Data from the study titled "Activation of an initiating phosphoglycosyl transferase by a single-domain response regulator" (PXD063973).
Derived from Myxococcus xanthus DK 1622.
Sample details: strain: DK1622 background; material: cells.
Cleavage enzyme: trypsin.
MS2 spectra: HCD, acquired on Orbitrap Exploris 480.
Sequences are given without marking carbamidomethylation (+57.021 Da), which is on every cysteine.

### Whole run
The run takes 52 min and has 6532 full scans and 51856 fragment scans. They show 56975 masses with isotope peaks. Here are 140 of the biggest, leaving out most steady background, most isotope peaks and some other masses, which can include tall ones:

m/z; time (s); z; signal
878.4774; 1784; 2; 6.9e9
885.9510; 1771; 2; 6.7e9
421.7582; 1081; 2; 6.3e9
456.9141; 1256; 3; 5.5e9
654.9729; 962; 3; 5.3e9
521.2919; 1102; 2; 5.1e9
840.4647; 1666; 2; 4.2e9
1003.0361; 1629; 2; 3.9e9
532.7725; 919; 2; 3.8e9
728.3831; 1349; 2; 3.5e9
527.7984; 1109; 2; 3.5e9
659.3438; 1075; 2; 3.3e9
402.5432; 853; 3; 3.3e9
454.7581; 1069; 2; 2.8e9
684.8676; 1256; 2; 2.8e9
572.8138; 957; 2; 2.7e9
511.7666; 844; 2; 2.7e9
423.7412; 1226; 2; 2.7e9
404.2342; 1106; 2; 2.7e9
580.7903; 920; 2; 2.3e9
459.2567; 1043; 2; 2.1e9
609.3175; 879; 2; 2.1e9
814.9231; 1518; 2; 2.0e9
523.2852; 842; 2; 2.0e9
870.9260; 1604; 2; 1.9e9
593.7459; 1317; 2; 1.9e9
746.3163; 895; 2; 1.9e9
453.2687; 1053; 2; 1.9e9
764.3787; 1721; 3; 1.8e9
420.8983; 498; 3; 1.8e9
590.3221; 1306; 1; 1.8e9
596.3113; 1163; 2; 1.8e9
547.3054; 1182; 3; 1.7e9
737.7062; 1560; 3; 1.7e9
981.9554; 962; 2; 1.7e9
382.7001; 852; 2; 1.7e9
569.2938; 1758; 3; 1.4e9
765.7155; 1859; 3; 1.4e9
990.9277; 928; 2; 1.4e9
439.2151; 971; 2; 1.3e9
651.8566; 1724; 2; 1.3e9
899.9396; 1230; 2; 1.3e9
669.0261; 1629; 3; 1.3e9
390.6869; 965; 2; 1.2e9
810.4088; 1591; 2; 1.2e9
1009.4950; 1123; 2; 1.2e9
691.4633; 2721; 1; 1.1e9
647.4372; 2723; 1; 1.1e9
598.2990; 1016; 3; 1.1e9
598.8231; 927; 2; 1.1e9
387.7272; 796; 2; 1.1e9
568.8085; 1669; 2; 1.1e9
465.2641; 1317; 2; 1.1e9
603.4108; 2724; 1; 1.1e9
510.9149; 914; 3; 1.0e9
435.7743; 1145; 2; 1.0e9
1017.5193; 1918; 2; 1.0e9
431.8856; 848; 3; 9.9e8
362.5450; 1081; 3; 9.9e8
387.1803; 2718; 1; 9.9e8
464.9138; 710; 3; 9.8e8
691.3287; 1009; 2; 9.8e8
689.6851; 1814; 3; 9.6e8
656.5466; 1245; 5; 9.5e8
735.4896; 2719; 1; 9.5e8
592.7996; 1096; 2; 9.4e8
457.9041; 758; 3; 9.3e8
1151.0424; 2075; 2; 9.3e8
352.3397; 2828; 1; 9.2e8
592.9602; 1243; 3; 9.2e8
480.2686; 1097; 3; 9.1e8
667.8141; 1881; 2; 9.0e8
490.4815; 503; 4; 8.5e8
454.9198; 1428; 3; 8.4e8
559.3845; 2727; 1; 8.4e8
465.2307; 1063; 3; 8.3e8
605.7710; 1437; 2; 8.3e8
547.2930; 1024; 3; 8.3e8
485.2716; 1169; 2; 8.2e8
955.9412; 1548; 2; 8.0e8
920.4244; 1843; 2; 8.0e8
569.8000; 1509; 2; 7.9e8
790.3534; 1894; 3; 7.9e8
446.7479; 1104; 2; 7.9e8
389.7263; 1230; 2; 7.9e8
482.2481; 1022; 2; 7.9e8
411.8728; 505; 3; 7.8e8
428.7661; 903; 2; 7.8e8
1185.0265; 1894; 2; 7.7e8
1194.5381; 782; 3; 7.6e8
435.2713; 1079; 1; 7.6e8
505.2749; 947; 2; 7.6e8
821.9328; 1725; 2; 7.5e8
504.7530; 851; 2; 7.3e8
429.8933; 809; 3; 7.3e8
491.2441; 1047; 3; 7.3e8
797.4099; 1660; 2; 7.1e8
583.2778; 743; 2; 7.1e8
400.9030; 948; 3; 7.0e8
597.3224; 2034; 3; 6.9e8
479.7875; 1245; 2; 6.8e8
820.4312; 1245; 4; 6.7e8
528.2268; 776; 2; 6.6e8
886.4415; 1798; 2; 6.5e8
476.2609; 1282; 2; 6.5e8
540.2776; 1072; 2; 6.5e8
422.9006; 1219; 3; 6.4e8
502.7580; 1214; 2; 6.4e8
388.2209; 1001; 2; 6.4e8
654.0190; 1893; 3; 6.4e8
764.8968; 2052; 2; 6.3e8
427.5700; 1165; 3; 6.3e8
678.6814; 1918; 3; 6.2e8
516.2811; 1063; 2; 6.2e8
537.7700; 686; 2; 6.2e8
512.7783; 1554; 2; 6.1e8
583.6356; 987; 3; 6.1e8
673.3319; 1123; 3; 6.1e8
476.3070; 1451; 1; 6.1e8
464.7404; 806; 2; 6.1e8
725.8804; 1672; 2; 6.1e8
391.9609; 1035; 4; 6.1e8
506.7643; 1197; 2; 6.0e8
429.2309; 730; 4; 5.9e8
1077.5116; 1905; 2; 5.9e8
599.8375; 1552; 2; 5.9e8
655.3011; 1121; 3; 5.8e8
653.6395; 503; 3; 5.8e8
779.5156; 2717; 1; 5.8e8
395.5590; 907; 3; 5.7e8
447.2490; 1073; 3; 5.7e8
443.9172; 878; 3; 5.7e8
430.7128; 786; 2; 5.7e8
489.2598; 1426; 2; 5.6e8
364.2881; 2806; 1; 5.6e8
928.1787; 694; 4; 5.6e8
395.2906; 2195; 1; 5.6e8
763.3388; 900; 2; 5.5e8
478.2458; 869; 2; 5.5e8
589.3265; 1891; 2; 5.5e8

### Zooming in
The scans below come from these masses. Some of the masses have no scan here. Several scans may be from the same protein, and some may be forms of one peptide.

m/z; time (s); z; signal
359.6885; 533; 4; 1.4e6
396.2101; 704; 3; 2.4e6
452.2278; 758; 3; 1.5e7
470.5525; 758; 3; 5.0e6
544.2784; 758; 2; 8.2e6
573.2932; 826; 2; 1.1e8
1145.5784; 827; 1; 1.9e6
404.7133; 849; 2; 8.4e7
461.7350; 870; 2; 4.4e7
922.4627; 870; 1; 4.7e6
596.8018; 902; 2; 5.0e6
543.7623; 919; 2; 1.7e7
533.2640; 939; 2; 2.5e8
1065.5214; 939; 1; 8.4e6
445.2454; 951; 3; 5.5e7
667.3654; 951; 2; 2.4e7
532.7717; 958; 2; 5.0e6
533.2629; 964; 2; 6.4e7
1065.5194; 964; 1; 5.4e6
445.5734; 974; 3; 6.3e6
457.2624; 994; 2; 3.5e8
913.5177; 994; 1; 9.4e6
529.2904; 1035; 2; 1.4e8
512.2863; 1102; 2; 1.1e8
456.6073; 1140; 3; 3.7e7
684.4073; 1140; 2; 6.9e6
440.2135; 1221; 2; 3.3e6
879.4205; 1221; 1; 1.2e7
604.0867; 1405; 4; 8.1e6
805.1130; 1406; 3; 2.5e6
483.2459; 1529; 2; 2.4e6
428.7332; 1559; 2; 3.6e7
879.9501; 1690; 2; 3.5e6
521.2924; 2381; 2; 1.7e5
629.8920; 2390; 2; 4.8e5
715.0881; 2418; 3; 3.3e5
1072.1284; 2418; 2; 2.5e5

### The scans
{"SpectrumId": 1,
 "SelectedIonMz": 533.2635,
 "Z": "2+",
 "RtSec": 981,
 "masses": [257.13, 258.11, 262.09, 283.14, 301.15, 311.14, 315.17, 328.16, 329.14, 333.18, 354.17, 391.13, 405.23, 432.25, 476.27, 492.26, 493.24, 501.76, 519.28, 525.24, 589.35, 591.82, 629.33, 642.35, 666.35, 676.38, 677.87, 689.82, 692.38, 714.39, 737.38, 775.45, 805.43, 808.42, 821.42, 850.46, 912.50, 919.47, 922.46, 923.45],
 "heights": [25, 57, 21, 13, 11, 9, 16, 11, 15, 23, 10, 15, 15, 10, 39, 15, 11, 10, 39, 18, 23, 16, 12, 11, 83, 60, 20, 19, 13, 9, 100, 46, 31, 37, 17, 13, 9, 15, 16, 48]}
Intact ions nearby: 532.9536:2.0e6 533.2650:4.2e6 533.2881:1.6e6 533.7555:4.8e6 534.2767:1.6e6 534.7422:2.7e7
Explained peaks: 333.18 y3 | 432.25 y4 | 519.28 y5 | 666.35 y6 | 737.38 y7 | 808.42 y8 | 923.45 y9 | 258.11 b3 | 329.14 b4 | 315.17 y3-H2O | 311.14 b4-H2O | 301.15 a4
Ranked matches:
* AAN(deam)AAFSVEGK, very strong

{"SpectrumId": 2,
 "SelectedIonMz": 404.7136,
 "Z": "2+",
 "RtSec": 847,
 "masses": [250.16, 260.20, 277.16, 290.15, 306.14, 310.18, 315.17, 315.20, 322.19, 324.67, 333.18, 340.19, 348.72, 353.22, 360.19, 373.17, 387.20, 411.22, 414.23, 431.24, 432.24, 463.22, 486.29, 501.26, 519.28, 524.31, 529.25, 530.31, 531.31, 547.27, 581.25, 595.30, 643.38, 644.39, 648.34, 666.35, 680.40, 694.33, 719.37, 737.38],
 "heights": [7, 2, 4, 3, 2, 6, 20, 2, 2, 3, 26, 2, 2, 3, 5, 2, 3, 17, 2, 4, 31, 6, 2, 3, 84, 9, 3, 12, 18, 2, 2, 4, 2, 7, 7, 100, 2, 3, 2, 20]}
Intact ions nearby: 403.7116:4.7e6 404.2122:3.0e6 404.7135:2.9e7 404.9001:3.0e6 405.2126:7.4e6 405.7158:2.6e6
Against scan 1, the neutral mass is about 257.10 Da lighter. Recurring here: that scan's y3, y4, y5, y6 and y7.
Explained peaks: 333.18 y3 | 432.24 y4 | 519.28 y5 | 666.35 y6 | 737.38 y7 | 290.15 b3 | 315.17 y3-H2O | 501.26 y5-H2O | 648.34 y6-H2O | 324.67 y6-H2O++ | 719.37 y7-H2O | 360.19 y7-H2O++ | 306.14 internal AFS | 373.17 internal SVEG | 463.22 internal FSVE
Ranked matches:
* AAFSVEGK, very strong

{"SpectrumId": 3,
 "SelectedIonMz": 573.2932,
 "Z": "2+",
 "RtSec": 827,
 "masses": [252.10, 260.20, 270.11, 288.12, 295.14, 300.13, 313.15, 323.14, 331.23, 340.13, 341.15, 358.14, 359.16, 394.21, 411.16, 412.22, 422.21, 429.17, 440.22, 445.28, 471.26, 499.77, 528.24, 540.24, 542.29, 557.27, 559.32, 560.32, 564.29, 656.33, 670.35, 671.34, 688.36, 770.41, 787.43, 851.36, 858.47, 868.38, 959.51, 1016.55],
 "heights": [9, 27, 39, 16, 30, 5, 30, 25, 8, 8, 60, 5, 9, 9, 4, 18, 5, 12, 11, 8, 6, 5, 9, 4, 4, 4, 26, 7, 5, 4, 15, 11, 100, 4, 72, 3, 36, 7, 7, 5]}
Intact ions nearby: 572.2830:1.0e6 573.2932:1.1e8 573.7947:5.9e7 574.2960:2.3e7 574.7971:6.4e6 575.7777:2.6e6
Explained peaks: 260.20 y2 | 331.23 y3 | 445.28 y4 | 559.32 y5 | 688.36 y6 | 787.43 y7 | 858.47 y8 | 959.51 y9 | 288.12 b3 | 359.16 b4 | 542.29 y5-NH3 | 670.35 y6-H2O | 671.34 y6-NH3 | 471.26 y9-H2O++ | 499.77 y10-H2O++ | 270.11 b3-H2O | 341.15 b4-H2O | 440.22 b5-H2O | 868.38 b9-H2O | 564.29 prec-H2O++ | 300.13 internal NNA | 340.13 internal ENN-H2O | 358.14 internal ENN | 429.17 internal ENNA
Ranked matches:
* EGTAVENNAKL, very strong

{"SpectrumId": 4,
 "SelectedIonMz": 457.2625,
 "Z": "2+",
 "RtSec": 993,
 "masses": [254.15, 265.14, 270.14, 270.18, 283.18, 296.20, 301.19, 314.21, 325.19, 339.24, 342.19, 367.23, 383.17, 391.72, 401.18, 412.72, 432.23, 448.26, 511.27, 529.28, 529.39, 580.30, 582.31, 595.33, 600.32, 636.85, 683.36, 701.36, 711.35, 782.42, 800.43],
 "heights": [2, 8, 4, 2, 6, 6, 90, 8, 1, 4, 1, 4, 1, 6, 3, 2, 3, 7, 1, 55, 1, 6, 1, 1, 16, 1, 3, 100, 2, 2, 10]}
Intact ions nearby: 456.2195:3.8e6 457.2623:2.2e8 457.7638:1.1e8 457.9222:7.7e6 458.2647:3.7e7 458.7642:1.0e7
Explained peaks: 301.19 y3 | 432.23 y4 | 529.28 y5 | 265.14 y5++ | 600.32 y6 | 701.36 y7 | 800.43 y8 | 314.21 b3 | 283.18 y3-H2O | 683.36 y7-H2O | 342.19 y7-H2O++ | 782.42 y8-H2O | 391.72 y8-H2O++ | 296.20 b3-H2O | 367.23 b4-H2O | 595.33 b6-H2O | 448.26 prec-H2O++ | 270.14 internal TAP | 383.17 internal PMPG
Ranked matches:
* LVTAPMPGK, very strong

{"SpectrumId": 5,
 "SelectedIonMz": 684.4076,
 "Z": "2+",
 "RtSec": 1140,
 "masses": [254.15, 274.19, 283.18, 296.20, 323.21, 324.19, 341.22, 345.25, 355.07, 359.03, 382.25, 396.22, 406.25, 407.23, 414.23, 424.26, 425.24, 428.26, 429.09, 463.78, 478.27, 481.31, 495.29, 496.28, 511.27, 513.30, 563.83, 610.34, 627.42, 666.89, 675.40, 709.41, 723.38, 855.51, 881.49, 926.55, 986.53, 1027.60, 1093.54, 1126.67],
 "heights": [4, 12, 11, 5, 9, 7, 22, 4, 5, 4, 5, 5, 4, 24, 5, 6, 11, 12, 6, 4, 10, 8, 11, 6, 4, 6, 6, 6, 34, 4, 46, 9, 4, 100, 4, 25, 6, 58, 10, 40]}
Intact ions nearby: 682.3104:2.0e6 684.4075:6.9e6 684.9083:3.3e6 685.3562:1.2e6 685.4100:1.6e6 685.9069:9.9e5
Explained peaks: 345.25 y3 | 627.42 y6 | 855.51 y8 | 428.26 y8++ | 926.55 y9 | 463.78 y9++ | 1027.60 y10 | 1126.67 y11 | 563.83 y11++ | 341.22 b3 | 513.30 b5 | 323.21 b3-H2O | 324.19 b3-NH3 | 424.26 b4-H2O | 425.24 b4-NH3 | 495.29 b5-H2O | 496.28 b5-NH3 | 723.38 b7-H2O | 675.40 prec-H2O++ | 283.18 internal PGK | 382.25 internal PGKV | 481.31 internal PGKVV | 511.27 internal PMPGK | 610.34 internal PMPGKV
Ranked matches:
* QLVTAPMPGKVVK, very strong

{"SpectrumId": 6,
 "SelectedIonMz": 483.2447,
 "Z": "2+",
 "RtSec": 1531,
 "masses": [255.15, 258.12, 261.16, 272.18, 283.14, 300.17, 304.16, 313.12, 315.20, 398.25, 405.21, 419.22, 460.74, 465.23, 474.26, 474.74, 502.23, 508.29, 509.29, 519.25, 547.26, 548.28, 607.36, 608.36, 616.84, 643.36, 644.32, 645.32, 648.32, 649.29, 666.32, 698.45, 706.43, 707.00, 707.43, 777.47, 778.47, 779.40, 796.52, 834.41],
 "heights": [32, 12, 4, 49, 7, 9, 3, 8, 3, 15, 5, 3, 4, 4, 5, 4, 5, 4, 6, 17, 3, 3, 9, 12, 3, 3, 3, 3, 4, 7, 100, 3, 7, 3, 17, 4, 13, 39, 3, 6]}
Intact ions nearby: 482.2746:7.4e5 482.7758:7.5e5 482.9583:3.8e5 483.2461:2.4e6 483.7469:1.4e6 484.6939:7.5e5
Explained peaks: 304.16 y2 | 405.21 y3 | 519.25 y4 | 666.32 y5 | 779.40 y6 | 300.17 b2 | 502.23 y4-NH3 | 648.32 y5-H2O | 649.29 y5-NH3 | 644.32 b5-H2O | 272.18 a2 | 474.74 prec-NH3++ | 261.16 internal LF
Ranked matches:
* WLFNTER, very strong

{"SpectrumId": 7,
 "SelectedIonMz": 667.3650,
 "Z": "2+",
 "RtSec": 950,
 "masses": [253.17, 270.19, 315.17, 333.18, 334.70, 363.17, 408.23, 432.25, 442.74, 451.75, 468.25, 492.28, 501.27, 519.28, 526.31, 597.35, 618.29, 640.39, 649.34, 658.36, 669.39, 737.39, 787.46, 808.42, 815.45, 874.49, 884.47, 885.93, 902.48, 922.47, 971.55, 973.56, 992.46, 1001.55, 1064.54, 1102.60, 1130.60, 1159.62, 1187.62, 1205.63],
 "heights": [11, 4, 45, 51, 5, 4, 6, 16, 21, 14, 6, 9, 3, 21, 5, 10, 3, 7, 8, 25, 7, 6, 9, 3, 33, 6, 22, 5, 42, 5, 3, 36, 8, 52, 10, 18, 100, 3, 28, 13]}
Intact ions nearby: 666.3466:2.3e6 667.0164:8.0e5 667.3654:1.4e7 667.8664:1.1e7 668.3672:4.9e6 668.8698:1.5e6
Against scan 2, this peptide measures about 525.30 Da heavier. The peaks in common include scan 2's y3, y4, y5 and y7. Shifted by that mass: that scan's b3 to 815.45 (b8 here).
Explained peaks: 333.18 y3 | 432.25 y4 | 519.28 y5 | 737.39 y7 | 808.42 y8 | 922.47 y9 | 1064.54 y11 | 270.19 b2 | 526.31 b5 | 597.35 b6 | 334.70 b7++ | 815.45 b8 | 408.23 b8++ | 902.48 b9 | 451.75 b9++ | 1001.55 b10 | 1130.60 b11 | 1187.62 b12 | 315.17 y3-H2O | 253.17 b2-NH3 | 884.47 b9-H2O | 442.74 b9-H2O++ | 492.28 b10-H2O++ | 787.46 a8 | 874.49 a9 | 973.56 a10 | 1102.60 a11 | 1159.62 a12 | 658.36 prec-H2O++
Ranked matches:
* LRAANAAFSVEGK, very strong

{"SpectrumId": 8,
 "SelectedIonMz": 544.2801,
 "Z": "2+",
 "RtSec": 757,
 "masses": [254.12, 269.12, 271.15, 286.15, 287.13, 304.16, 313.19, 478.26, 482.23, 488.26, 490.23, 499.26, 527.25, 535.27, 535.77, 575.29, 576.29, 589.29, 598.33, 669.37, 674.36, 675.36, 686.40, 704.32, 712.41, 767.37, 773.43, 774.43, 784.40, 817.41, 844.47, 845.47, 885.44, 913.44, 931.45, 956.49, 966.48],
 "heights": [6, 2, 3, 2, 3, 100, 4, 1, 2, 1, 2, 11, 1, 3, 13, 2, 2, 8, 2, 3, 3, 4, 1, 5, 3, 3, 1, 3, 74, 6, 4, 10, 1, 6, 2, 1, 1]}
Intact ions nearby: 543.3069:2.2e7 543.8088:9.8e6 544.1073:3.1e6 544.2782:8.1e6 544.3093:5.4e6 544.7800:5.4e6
Explained peaks: 304.16 y2 | 490.23 y4 | 589.29 y5 | 704.32 y6 | 817.41 y7 | 271.15 b2 | 499.26 b4 | 598.33 b5 | 669.37 b6 | 784.40 b7 | 913.44 b8 | 286.15 y2-H2O | 287.13 y2-NH3 | 956.49 y8-NH3 | 254.12 b2-NH3 | 482.23 b4-NH3 | 767.37 b7-NH3 | 885.44 a8 | 535.27 prec-H2O++ | 535.77 prec-NH3++
Ranked matches:
* NRIDVADER, very strong

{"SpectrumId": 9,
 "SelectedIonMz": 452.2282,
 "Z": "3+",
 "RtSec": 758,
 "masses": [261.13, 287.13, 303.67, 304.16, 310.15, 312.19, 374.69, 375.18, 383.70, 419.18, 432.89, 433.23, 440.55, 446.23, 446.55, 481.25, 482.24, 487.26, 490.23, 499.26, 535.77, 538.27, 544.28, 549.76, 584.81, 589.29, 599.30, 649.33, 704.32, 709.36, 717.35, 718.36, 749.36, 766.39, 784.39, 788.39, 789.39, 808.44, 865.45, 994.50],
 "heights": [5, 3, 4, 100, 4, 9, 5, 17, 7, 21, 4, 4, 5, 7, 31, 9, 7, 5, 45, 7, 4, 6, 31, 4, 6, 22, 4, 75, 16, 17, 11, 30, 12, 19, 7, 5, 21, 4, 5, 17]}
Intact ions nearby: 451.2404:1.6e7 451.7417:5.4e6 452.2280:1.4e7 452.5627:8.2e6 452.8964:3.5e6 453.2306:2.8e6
Compared with scan 8, the neutral mass is about 267.12 Da heavier. The two peak together, so the shorter may have broken off the longer in the ion source. Shared peaks include scan 8's y2, y4, y5 and y6. Moved by the same mass: that scan's b2 to 538.27 (b5 here), b4 to 766.39 (b7 here), b5 to 865.45 (b8 here).
Explained peaks: 304.16 y2 | 490.23 y4 | 589.29 y5 | 704.32 y6 | 487.26 y8++ | 544.28 y9++ | 649.33 y11++ | 538.27 b5 | 766.39 b7 | 383.70 b7++ | 865.45 b8 | 433.23 b8++ | 287.13 y2-NH3 | 535.77 y9-NH3++ | 584.81 y10-H2O++ | 261.13 b5-NH3++ | 749.36 b7-NH3 | 374.69 b7-H2O++ | 375.18 b7-NH3++ | 446.23 prec-H2O+++ | 446.55 prec-NH3+++ | 481.25 internal Q(-nh3)VNR | 499.26 internal NRID
Ranked matches:
* GQ(-nh3)VNRIDVADER, weak
* GQVN(-nh3)RIDVADER, very weak

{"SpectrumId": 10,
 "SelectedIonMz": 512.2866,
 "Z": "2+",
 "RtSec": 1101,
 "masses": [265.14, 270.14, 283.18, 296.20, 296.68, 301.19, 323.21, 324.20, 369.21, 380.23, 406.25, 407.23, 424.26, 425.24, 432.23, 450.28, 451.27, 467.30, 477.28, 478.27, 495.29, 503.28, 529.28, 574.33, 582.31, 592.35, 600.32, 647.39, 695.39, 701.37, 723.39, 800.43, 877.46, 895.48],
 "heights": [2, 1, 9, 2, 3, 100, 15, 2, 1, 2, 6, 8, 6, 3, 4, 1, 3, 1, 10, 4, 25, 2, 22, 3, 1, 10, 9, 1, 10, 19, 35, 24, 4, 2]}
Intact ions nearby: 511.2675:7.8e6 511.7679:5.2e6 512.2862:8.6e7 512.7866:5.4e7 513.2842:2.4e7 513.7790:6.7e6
Explained peaks: -
Ranked matches: no reliable match

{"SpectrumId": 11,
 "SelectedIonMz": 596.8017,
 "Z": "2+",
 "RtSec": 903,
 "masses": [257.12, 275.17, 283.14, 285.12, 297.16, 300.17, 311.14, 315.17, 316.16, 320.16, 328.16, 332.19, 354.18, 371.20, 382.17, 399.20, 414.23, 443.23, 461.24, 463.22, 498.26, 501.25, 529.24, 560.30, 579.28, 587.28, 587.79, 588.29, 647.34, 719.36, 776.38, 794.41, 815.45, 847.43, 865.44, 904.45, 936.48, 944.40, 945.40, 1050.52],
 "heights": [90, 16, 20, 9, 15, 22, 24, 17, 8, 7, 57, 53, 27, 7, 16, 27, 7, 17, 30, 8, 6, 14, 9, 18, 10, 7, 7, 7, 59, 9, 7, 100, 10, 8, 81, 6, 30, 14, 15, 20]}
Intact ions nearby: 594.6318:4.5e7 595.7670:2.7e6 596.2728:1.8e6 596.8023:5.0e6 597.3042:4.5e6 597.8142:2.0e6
Explained peaks: 275.17 y2 | 332.19 y3 | 461.24 y4 | 560.30 y5 | 647.34 y6 | 794.41 y7 | 865.44 y8 | 936.48 y9 | 1050.52 y10 | 257.12 b3 | 328.16 b4 | 399.20 b5 | 315.17 y3-NH3 | 443.23 y4-H2O | 847.43 y8-H2O | 311.14 b4-NH3 | 382.17 b5-NH3 | 529.24 b6-NH3 | 300.17 a4 | 371.20 a5 | 587.79 prec-H2O++ | 588.29 prec-NH3++ | 414.23 internal VEGK | 463.22 internal FSVE
Ranked matches:
* AANAAFSVEGKQ, very strong

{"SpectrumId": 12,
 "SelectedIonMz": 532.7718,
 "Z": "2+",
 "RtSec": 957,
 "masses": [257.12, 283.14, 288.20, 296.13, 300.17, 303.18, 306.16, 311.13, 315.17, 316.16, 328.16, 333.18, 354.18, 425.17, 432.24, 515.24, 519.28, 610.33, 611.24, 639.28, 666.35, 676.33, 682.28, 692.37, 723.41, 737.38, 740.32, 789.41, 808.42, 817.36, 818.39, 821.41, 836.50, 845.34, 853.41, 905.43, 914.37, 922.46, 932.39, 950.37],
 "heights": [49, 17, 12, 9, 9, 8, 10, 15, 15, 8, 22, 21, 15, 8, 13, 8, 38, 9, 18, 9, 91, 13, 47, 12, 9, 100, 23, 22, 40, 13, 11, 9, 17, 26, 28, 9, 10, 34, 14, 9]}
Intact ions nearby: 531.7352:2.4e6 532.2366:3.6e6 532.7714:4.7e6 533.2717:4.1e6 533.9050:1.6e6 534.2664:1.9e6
Against scan 1, the neutral mass is about 0.98 Da lighter. Recurring here: scan 1's y3, y4, y5, y6, y7 and y8. Moved by the same mass: scan 1's b3 to 257.12, b4 to 328.16, y9 to 922.46.
Explained peaks: 333.18 y3 | 432.24 y4 | 519.28 y5 | 666.35 y6 | 737.38 y7 | 808.42 y8 | 922.46 y9 | 257.12 b3 | 328.16 b4 | 315.17 y3-H2O | 905.43 y9-NH3 | 311.13 b4-NH3 | 300.17 a4
Ranked matches:
* AANAAFSVEGK, very strong

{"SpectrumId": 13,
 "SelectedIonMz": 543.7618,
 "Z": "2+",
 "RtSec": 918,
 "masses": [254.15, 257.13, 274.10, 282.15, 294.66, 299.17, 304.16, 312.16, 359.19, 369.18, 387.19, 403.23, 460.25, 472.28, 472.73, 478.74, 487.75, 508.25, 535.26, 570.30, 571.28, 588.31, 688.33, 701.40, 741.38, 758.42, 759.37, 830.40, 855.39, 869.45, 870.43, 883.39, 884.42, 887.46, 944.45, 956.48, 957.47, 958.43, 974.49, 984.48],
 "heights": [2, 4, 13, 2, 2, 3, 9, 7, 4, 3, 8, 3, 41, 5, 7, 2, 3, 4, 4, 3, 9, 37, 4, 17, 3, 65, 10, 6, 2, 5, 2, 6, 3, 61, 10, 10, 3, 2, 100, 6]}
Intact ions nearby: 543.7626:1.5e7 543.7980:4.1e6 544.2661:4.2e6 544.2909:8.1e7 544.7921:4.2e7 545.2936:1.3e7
Explained peaks: 688.33 y6 | 759.37 y7 | 830.40 y8 | 944.45 y9 | 472.73 y9++ | 508.25 y10++ | 257.13 b3 | 883.39 b9
Ranked matches:
* AANAAFSVEGK, carrying a sodium ion in place of a proton (+21.982 Da) at an undetermined site, weak

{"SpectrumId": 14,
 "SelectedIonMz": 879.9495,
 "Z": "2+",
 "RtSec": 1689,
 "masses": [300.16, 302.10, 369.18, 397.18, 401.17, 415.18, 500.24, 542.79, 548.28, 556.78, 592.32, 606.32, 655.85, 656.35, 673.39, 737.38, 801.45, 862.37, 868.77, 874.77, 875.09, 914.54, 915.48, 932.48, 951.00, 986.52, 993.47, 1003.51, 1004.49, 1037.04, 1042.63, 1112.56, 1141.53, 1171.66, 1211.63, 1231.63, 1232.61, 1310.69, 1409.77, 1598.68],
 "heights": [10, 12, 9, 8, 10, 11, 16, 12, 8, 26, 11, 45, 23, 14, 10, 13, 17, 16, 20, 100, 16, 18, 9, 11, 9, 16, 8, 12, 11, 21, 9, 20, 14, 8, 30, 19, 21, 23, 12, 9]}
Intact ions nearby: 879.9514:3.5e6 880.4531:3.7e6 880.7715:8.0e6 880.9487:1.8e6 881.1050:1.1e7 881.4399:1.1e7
Explained peaks: 548.28 y5 | 401.17 b4 | 500.24 b5 | 1112.56 b11 | 556.78 b11++ | 1211.63 b12 | 606.32 b12++ | 1310.69 b13 | 655.85 b13++ | 1409.77 b14 | 300.16 internal VEA | 302.10 internal GDE
Ranked matches:
* VGDEVKEGQGLVVVEAM, strong

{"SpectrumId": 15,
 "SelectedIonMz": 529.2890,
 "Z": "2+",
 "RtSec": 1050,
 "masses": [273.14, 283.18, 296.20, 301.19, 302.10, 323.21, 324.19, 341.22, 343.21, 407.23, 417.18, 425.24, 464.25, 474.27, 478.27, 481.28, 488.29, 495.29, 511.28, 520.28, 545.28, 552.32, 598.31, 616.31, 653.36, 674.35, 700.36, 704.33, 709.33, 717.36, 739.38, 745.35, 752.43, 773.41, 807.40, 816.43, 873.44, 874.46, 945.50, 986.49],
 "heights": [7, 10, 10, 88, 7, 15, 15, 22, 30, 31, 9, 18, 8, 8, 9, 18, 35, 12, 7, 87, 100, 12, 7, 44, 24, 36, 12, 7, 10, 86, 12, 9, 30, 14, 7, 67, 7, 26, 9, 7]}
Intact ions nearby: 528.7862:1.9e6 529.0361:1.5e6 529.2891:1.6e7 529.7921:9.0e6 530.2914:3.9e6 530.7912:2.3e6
Compared with scan 5, this peptide measures about 310.24 Da lighter. Shared peaks include that scan's b3. Shifted by that mass, divided by the ion's charge: that scan's y8 to 545.28 (y5 here), y8++ to 273.14 (y5++ here), y9 to 616.31 (y6 here), y10 to 717.36 (y7 here), y11 to 816.43 (y8 here).
Explained peaks: 301.19 y3 | 545.28 y5 | 273.14 y5++ | 616.31 y6 | 717.36 y7 | 816.43 y8 | 341.22 b3 | 283.18 y3-H2O | 481.28 y5-CH4SO | 552.32 y6-CH4SO | 653.36 y7-CH4SO | 752.43 y8-CH4SO | 323.21 b3-H2O | 324.19 b3-NH3 | 425.24 b4-NH3 | 495.29 b5-H2O | 739.38 b7-H2O | 520.28 prec-H2O++ | 417.18 internal TAPM(ox)
Ranked matches:
* QLVTAPM(ox)PGK, very strong
Looks chimeric with: DADANLLKEGTDPAR [z=3] - 302.10 b3 | 343.21 y3 | 745.35 y7 | 873.44 y8

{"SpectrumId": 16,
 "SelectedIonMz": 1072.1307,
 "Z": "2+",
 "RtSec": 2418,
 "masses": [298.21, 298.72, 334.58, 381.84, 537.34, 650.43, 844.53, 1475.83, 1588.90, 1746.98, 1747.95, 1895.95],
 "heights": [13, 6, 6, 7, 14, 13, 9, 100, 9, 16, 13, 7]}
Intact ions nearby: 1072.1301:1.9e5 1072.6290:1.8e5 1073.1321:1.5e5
Explained peaks: 844.53 y7 | 1475.83 y13 | 1588.90 y14 | 1746.98 y16 | 298.21 b3 | 537.34 b6-H2O | 650.43 b7-H2O
Ranked matches:
* AILVGTLPYNSAVLTQTLLR, strong

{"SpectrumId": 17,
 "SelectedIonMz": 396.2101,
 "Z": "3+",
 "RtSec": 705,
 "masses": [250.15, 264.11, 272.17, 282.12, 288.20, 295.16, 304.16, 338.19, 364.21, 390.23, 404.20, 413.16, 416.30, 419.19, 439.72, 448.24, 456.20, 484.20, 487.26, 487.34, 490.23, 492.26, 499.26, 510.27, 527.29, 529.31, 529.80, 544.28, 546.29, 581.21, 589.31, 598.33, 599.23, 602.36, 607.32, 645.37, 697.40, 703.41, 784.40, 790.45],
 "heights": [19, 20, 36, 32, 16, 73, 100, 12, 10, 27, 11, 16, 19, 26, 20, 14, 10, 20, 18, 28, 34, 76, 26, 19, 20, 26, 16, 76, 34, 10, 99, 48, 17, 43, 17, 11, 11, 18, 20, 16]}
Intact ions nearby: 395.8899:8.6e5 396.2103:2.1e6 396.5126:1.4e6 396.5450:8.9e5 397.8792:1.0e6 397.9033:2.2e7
Against scan 8, the neutral mass is about 99.06 Da heavier. Shared peaks include scan 8's y2 and y4. Moved by the same mass: scan 8's b4 to 598.33 (b5 here), b5 to 697.40 (b6 here).
Explained peaks: 304.16 y2 | 419.19 y3 | 490.23 y4 | 487.26 y8++ | 544.28 y9++ | 598.33 b5 | 697.40 b6 | 499.26 internal NRID
Ranked matches:
* VNRIDVADER, very strong

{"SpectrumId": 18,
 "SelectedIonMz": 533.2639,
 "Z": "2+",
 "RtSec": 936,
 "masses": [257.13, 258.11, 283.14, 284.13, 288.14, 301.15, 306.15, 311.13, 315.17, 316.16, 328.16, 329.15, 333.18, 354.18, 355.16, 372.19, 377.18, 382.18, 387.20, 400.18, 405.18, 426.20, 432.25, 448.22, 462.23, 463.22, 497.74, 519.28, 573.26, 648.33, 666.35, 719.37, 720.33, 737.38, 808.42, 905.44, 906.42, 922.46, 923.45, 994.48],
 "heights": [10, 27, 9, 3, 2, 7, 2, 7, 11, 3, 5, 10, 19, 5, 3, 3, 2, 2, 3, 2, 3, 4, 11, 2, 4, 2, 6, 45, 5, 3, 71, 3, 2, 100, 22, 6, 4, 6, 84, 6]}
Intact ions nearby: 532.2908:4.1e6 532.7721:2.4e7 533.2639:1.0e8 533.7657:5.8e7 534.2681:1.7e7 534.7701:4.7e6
The same precursor as scan 1. Shared peaks include that scan's b4, y3, y4, y5, y6, y7, y8 and y9.
Explained peaks: 333.18 y3 | 432.25 y4 | 519.28 y5 | 666.35 y6 | 737.38 y7 | 808.42 y8 | 923.45 y9 | 462.23 y9++ | 994.48 y10 | 497.74 y10++ | 258.11 b3 | 329.15 b4 | 400.18 b5 | 315.17 y3-H2O | 648.33 y6-H2O | 719.37 y7-H2O | 905.44 y9-H2O | 906.42 y9-NH3 | 311.13 b4-H2O | 382.18 b5-H2O | 301.15 a4 | 372.19 a5 | 288.14 internal AFS-H2O | 306.15 internal AFS | 377.18 internal AAFS | 405.18 internal N(deam)AAF | 463.22 internal FSVE
Ranked matches:
* AAN(deam)AAFSVEGK, very strong

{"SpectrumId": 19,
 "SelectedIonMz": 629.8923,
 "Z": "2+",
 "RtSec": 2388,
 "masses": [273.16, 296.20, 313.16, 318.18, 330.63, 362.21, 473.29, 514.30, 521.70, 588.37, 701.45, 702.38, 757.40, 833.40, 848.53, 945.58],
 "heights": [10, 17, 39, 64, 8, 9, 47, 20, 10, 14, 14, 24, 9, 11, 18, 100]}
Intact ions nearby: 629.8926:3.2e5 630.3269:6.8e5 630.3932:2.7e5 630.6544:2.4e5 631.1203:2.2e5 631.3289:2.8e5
Explained peaks: 362.21 y4 | 588.37 y6 | 701.45 y7 | 848.53 y8 | 945.58 y9 | 473.29 y9++ | 273.16 y3-H2O | 296.20 b3-H2O
Ranked matches:
* VTIPFLLLAGSK, strong

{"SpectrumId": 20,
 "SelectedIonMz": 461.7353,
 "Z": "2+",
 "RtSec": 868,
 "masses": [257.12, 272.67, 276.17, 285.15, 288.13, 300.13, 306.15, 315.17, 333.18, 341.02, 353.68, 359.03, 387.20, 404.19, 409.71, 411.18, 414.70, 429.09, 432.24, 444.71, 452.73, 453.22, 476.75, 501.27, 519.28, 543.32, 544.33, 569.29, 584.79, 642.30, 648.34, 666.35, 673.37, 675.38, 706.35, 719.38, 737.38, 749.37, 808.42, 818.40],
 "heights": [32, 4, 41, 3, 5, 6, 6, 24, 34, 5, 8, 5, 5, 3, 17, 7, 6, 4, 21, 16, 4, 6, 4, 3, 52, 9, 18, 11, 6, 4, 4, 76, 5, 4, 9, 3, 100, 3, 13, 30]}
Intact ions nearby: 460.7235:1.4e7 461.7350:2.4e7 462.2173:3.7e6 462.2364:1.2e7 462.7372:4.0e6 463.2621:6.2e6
Compared with scan 2, the neutral mass is about 114.04 Da heavier. The peaks in common include that scan's y3, y4, y5, y6 and y7.
Explained peaks: 333.18 y3 | 432.24 y4 | 519.28 y5 | 666.35 y6 | 737.38 y7 | 808.42 y8 | 257.12 b3 | 315.17 y3-H2O | 501.27 y5-H2O | 648.34 y6-H2O | 719.38 y7-H2O | 452.73 prec-H2O++ | 453.22 prec-NH3++ | 288.13 internal AFS-H2O | 306.15 internal AFS
Ranked matches:
* NAAFSVEGK, very strong

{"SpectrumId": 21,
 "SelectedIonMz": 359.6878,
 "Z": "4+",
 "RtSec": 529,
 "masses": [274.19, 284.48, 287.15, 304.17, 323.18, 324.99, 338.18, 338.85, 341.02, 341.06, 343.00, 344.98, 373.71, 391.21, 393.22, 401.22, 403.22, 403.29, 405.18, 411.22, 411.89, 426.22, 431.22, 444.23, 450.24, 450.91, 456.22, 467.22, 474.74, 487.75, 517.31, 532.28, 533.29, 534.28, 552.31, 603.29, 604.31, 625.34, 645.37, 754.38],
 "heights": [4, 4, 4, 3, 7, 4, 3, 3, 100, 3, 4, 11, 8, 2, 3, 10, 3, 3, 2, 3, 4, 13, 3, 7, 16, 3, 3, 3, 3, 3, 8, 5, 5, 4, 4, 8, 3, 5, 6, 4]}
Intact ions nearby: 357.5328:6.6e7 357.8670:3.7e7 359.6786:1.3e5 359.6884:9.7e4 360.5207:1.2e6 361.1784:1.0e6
Explained peaks: 274.19 y2 | 517.31 y4 | 645.37 y6 | 323.18 y6++ | 373.71 y7++ | 431.22 y8++ | 474.74 y9++ | 401.22 y11+++ | 450.24 y12+++ | 391.21 b3
Ranked matches:
* SFRPSDTGADKVR, very strong

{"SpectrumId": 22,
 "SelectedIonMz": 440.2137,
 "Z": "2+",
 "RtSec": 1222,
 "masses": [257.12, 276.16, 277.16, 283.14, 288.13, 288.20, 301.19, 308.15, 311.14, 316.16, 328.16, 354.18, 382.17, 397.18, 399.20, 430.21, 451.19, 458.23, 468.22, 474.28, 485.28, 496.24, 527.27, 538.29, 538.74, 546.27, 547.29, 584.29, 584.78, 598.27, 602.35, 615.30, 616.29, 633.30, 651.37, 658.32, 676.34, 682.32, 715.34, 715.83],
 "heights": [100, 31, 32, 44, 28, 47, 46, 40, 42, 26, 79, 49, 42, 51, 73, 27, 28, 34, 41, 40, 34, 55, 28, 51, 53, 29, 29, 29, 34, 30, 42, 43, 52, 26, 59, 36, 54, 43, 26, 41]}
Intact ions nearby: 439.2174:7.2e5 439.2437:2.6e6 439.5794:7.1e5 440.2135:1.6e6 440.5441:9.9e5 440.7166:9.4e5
Relative to scan 11, this peptide measures about 313.18 Da lighter. Recurring here: that scan's b3, b4 and b5.
Explained peaks: 257.12 b3 | 328.16 b4 | 399.20 b5 | 546.27 b6 | 633.30 b7 | 311.14 b4-NH3 | 382.17 b5-NH3 | 715.34 b8-NH3
Ranked matches:
* AANAAFSVE, very strong

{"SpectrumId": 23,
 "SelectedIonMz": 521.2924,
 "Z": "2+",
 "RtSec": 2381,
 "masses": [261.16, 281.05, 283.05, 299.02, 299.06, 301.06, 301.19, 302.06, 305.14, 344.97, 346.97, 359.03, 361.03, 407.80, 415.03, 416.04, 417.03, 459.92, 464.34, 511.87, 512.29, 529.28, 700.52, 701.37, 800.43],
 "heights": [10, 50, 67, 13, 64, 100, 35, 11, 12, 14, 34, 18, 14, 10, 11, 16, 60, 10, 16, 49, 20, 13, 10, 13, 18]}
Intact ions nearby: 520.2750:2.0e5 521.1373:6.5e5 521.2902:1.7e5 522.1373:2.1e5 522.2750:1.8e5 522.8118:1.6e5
Against scan 15, this peptide measures about 15.99 Da lighter. The peaks in common include scan 15's y3. Shifted by that mass: that scan's y5 to 529.28, y7 to 701.37, y8 to 800.43.
Explained peaks: 301.19 y3 | 529.28 y5 | 701.37 y7 | 800.43 y8 | 512.29 prec-H2O++
Ranked matches:
* QLVTAPMPGK, strong

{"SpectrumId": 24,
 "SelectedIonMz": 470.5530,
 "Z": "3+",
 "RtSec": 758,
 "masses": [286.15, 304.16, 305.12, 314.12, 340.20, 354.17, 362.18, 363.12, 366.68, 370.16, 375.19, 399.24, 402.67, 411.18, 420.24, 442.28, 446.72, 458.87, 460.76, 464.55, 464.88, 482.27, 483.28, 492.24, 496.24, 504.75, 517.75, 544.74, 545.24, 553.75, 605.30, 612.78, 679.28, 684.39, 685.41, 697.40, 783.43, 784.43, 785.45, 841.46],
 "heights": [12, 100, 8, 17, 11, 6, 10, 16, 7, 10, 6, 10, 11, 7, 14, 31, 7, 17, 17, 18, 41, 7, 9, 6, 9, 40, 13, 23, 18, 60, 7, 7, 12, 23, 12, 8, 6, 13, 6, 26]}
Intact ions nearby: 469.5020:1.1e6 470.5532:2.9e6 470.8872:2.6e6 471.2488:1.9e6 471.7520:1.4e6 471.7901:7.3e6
Explained peaks: -
Ranked matches: unknown

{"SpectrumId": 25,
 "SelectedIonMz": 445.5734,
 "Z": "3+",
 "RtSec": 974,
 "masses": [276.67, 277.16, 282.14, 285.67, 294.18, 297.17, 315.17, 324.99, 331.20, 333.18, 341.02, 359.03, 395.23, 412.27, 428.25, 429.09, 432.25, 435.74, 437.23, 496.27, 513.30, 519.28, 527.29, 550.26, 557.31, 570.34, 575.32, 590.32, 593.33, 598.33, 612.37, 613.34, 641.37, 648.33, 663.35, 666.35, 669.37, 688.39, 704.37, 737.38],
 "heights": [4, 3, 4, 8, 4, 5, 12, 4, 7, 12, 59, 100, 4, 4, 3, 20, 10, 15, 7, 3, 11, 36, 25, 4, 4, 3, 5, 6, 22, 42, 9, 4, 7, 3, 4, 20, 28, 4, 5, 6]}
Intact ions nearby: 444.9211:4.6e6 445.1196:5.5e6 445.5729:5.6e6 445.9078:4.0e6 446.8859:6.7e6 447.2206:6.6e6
Relative to scan 7, the neutral mass is about 0.98 Da heavier. Recurring here: that scan's y3, y4, y5 and y7. Shifted by that mass: scan 7's b5 to 527.29, b6 to 598.33.
Explained peaks: 333.18 y3 | 432.25 y4 | 519.28 y5 | 666.35 y6 | 737.38 y7 | 412.27 b4 | 527.29 b5 | 598.33 b6 | 669.37 b7 | 315.17 y3-H2O | 648.33 y6-H2O | 570.34 a6 | 641.37 a7
Ranked matches:
* LRAAN(deam)AAFSVEGK, very strong

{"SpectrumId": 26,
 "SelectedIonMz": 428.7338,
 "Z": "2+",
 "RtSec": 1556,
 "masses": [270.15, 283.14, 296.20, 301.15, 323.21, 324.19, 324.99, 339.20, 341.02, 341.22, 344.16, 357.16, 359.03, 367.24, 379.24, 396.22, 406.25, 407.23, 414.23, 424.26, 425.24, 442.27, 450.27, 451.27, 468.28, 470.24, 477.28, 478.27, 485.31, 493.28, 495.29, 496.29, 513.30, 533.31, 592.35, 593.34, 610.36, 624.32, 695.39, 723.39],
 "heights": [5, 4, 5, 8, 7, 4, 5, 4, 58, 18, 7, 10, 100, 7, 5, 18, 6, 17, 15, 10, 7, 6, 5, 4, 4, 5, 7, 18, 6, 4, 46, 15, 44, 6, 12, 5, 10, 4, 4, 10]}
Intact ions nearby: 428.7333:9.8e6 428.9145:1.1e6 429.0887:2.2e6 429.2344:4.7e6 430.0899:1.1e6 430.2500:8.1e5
Compared with scan 5, this peptide measures about 511.35 Da lighter. The peaks in common include scan 5's b3 and b5. Shifted by that mass: scan 5's y8 to 344.16 (y3 here).
Explained peaks: 344.16 y3 | 341.22 b3 | 442.27 b4 | 513.30 b5 | 610.36 b6 | 323.21 b3-H2O | 324.19 b3-NH3 | 424.26 b4-H2O | 425.24 b4-NH3 | 495.29 b5-H2O | 592.35 b6-H2O | 723.39 b7-H2O | 485.31 a5 | 270.15 internal TAP
Ranked matches:
* QLVTAPMP, strong

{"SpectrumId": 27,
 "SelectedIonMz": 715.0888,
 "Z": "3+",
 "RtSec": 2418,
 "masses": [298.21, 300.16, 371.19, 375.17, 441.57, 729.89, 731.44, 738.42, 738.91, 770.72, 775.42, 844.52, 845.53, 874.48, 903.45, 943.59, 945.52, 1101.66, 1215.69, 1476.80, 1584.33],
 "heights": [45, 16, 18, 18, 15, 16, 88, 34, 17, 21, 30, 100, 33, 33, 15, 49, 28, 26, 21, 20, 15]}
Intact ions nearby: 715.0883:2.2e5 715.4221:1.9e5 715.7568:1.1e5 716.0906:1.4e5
Explained peaks: 731.44 y6 | 844.52 y7 | 943.59 y8 | 1101.66 y10 | 1215.69 y11 | 738.42 y13++ | 298.21 b3 | 375.17 internal PYN
Ranked matches:
* AILVGTLPYNSAVLTQTLLR, strong
Looks chimeric with: GELALAVIIENMR [z=2] - 300.16 b3 | 371.19 b4 | 775.42 y6 | 874.48 y7 | 945.52 y8

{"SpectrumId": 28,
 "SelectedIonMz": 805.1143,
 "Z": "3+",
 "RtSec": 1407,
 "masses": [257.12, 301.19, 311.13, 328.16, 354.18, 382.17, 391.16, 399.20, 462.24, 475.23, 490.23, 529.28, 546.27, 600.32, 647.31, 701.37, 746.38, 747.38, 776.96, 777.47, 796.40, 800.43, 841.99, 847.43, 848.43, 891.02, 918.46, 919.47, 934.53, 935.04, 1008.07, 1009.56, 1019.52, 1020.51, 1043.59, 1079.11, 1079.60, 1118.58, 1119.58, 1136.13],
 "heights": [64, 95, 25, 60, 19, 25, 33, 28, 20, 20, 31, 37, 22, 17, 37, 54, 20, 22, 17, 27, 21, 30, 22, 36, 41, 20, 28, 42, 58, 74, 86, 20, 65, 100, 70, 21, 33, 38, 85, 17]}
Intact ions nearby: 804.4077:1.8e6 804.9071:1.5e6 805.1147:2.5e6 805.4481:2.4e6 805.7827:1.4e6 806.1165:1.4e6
Against scan 11, this peptide measures about 1220.73 Da heavier. The peaks in common include that scan's b3, b4 and b5.
Explained peaks: 776.96 y15++ | 891.02 y17++ | 934.53 y18++ | 1008.07 y19++ | 1043.59 y20++ | 1079.11 y21++ | 1136.13 y22++ | 257.12 b3 | 328.16 b4 | 399.20 b5 | 546.27 b6 | 311.13 b4-NH3 | 382.17 b5-NH3 | 777.47 y15++ isotope | 935.04 y18++ isotope | 1079.60 y21++ isotope
Ranked matches:
* AANAAFSVEGKQLVTAPMPGKVVK, strong

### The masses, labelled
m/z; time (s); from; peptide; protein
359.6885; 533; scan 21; SFRPSDTGADKVR; Glycosyl transferase, group 2 family protein (Q1DDH6)
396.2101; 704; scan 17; VNRIDVADER; Biotin/lipoic acid binding domain protein (Q1DDA3)
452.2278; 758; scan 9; GQ(-nh3)VNRIDVADER (uncertain); Biotin/lipoic acid binding domain protein (Q1DDA3), if the peptide is right
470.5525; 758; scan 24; no label; -
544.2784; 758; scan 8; NRIDVADER; Biotin/lipoic acid binding domain protein (Q1DDA3)
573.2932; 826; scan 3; EGTAVENNAKL; Biotin/lipoic acid binding domain protein (Q1DDA3)
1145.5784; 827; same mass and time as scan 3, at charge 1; EGTAVENNAKL; Biotin/lipoic acid binding domain protein (Q1DDA3)
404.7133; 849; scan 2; AAFSVEGK; Biotin/lipoic acid binding domain protein (Q1DDA3)
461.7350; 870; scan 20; NAAFSVEGK; Biotin/lipoic acid binding domain protein (Q1DDA3)
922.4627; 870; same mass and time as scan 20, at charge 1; NAAFSVEGK; Biotin/lipoic acid binding domain protein (Q1DDA3)
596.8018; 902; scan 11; AANAAFSVEGKQ; Biotin/lipoic acid binding domain protein (Q1DDA3)
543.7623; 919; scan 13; AANAAFSVEGK with a sodium ion in place of a proton (+21.982 Da); the site is not settled (only a guess); Biotin/lipoic acid binding domain protein (Q1DDA3), if the peptide is right
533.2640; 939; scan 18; AAN(deam)AAFSVEGK; Biotin/lipoic acid binding domain protein (Q1DDA3)
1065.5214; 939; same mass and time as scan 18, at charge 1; AAN(deam)AAFSVEGK; Biotin/lipoic acid binding domain protein (Q1DDA3)
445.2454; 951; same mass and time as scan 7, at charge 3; LRAANAAFSVEGK; Biotin/lipoic acid binding domain protein (Q1DDA3)
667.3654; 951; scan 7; LRAANAAFSVEGK; Biotin/lipoic acid binding domain protein (Q1DDA3)
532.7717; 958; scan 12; AANAAFSVEGK; Biotin/lipoic acid binding domain protein (Q1DDA3)
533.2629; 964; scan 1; AAN(deam)AAFSVEGK; Biotin/lipoic acid binding domain protein (Q1DDA3)
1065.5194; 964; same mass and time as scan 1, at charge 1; AAN(deam)AAFSVEGK; Biotin/lipoic acid binding domain protein (Q1DDA3)
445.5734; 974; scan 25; LRAAN(deam)AAFSVEGK; Biotin/lipoic acid binding domain protein (Q1DDA3)
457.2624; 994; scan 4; LVTAPMPGK; Biotin/lipoic acid binding domain protein (Q1DDA3)
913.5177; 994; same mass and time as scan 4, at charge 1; LVTAPMPGK; Biotin/lipoic acid binding domain protein (Q1DDA3)
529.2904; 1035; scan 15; QLVTAPM(ox)PGK; Biotin/lipoic acid binding domain protein (Q1DDA3)
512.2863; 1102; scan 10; no label; -
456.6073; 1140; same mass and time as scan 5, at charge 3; QLVTAPMPGKVVK; Biotin/lipoic acid binding domain protein (Q1DDA3)
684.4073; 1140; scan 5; QLVTAPMPGKVVK; Biotin/lipoic acid binding domain protein (Q1DDA3)
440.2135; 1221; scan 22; AANAAFSVE; Biotin/lipoic acid binding domain protein (Q1DDA3)
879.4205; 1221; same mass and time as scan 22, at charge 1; AANAAFSVE; Biotin/lipoic acid binding domain protein (Q1DDA3)
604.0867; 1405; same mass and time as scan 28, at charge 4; AANAAFSVEGKQLVTAPMPGKVVK; Biotin/lipoic acid binding domain protein (Q1DDA3)
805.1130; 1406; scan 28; AANAAFSVEGKQLVTAPMPGKVVK; Biotin/lipoic acid binding domain protein (Q1DDA3)
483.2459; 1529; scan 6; WLFNTER; Glycosyl transferase, group 2 family protein (Q1DDH6)
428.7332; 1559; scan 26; QLVTAPMP; Biotin/lipoic acid binding domain protein (Q1DDA3)
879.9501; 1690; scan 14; VGDEVKEGQGLVVVEAM; Biotin/lipoic acid binding domain protein (Q1DDA3)
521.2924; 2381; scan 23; QLVTAPMPGK; Biotin/lipoic acid binding domain protein (Q1DDA3)
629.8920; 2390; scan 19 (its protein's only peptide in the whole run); VTIPFLLLAGSK; Hydrolase, alpha/beta fold family (Q1DF33) (rests on one peptide)
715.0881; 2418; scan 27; AILVGTLPYNSAVLTQTLLR; Glycosyl transferase, group 2 family protein (Q1DDH6)
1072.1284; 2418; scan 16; AILVGTLPYNSAVLTQTLLR; Glycosyl transferase, group 2 family protein (Q1DDH6)

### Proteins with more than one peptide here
- Scans 1, 2, 3, 4, 5, 7, 8, 11, 12, 14, 15, 17, 18, 20, 22, 23, 25, 26 and 28: 15 peptides of Biotin/lipoic acid binding domain protein (MXAN_1110, Q1DDA3). These scans cover residues 75-84, 88-113, 118-134 and 155-165 of its 169 residues. Scans 9 and 13 may belong here too.
- Scans 6, 16, 21 and 27: 3 peptides of Glycosyl transferase, group 2 family protein (MXAN_1036, Q1DDH6). These scans cover residues 61-67, 233-245 and 270-289 of its 316 residues.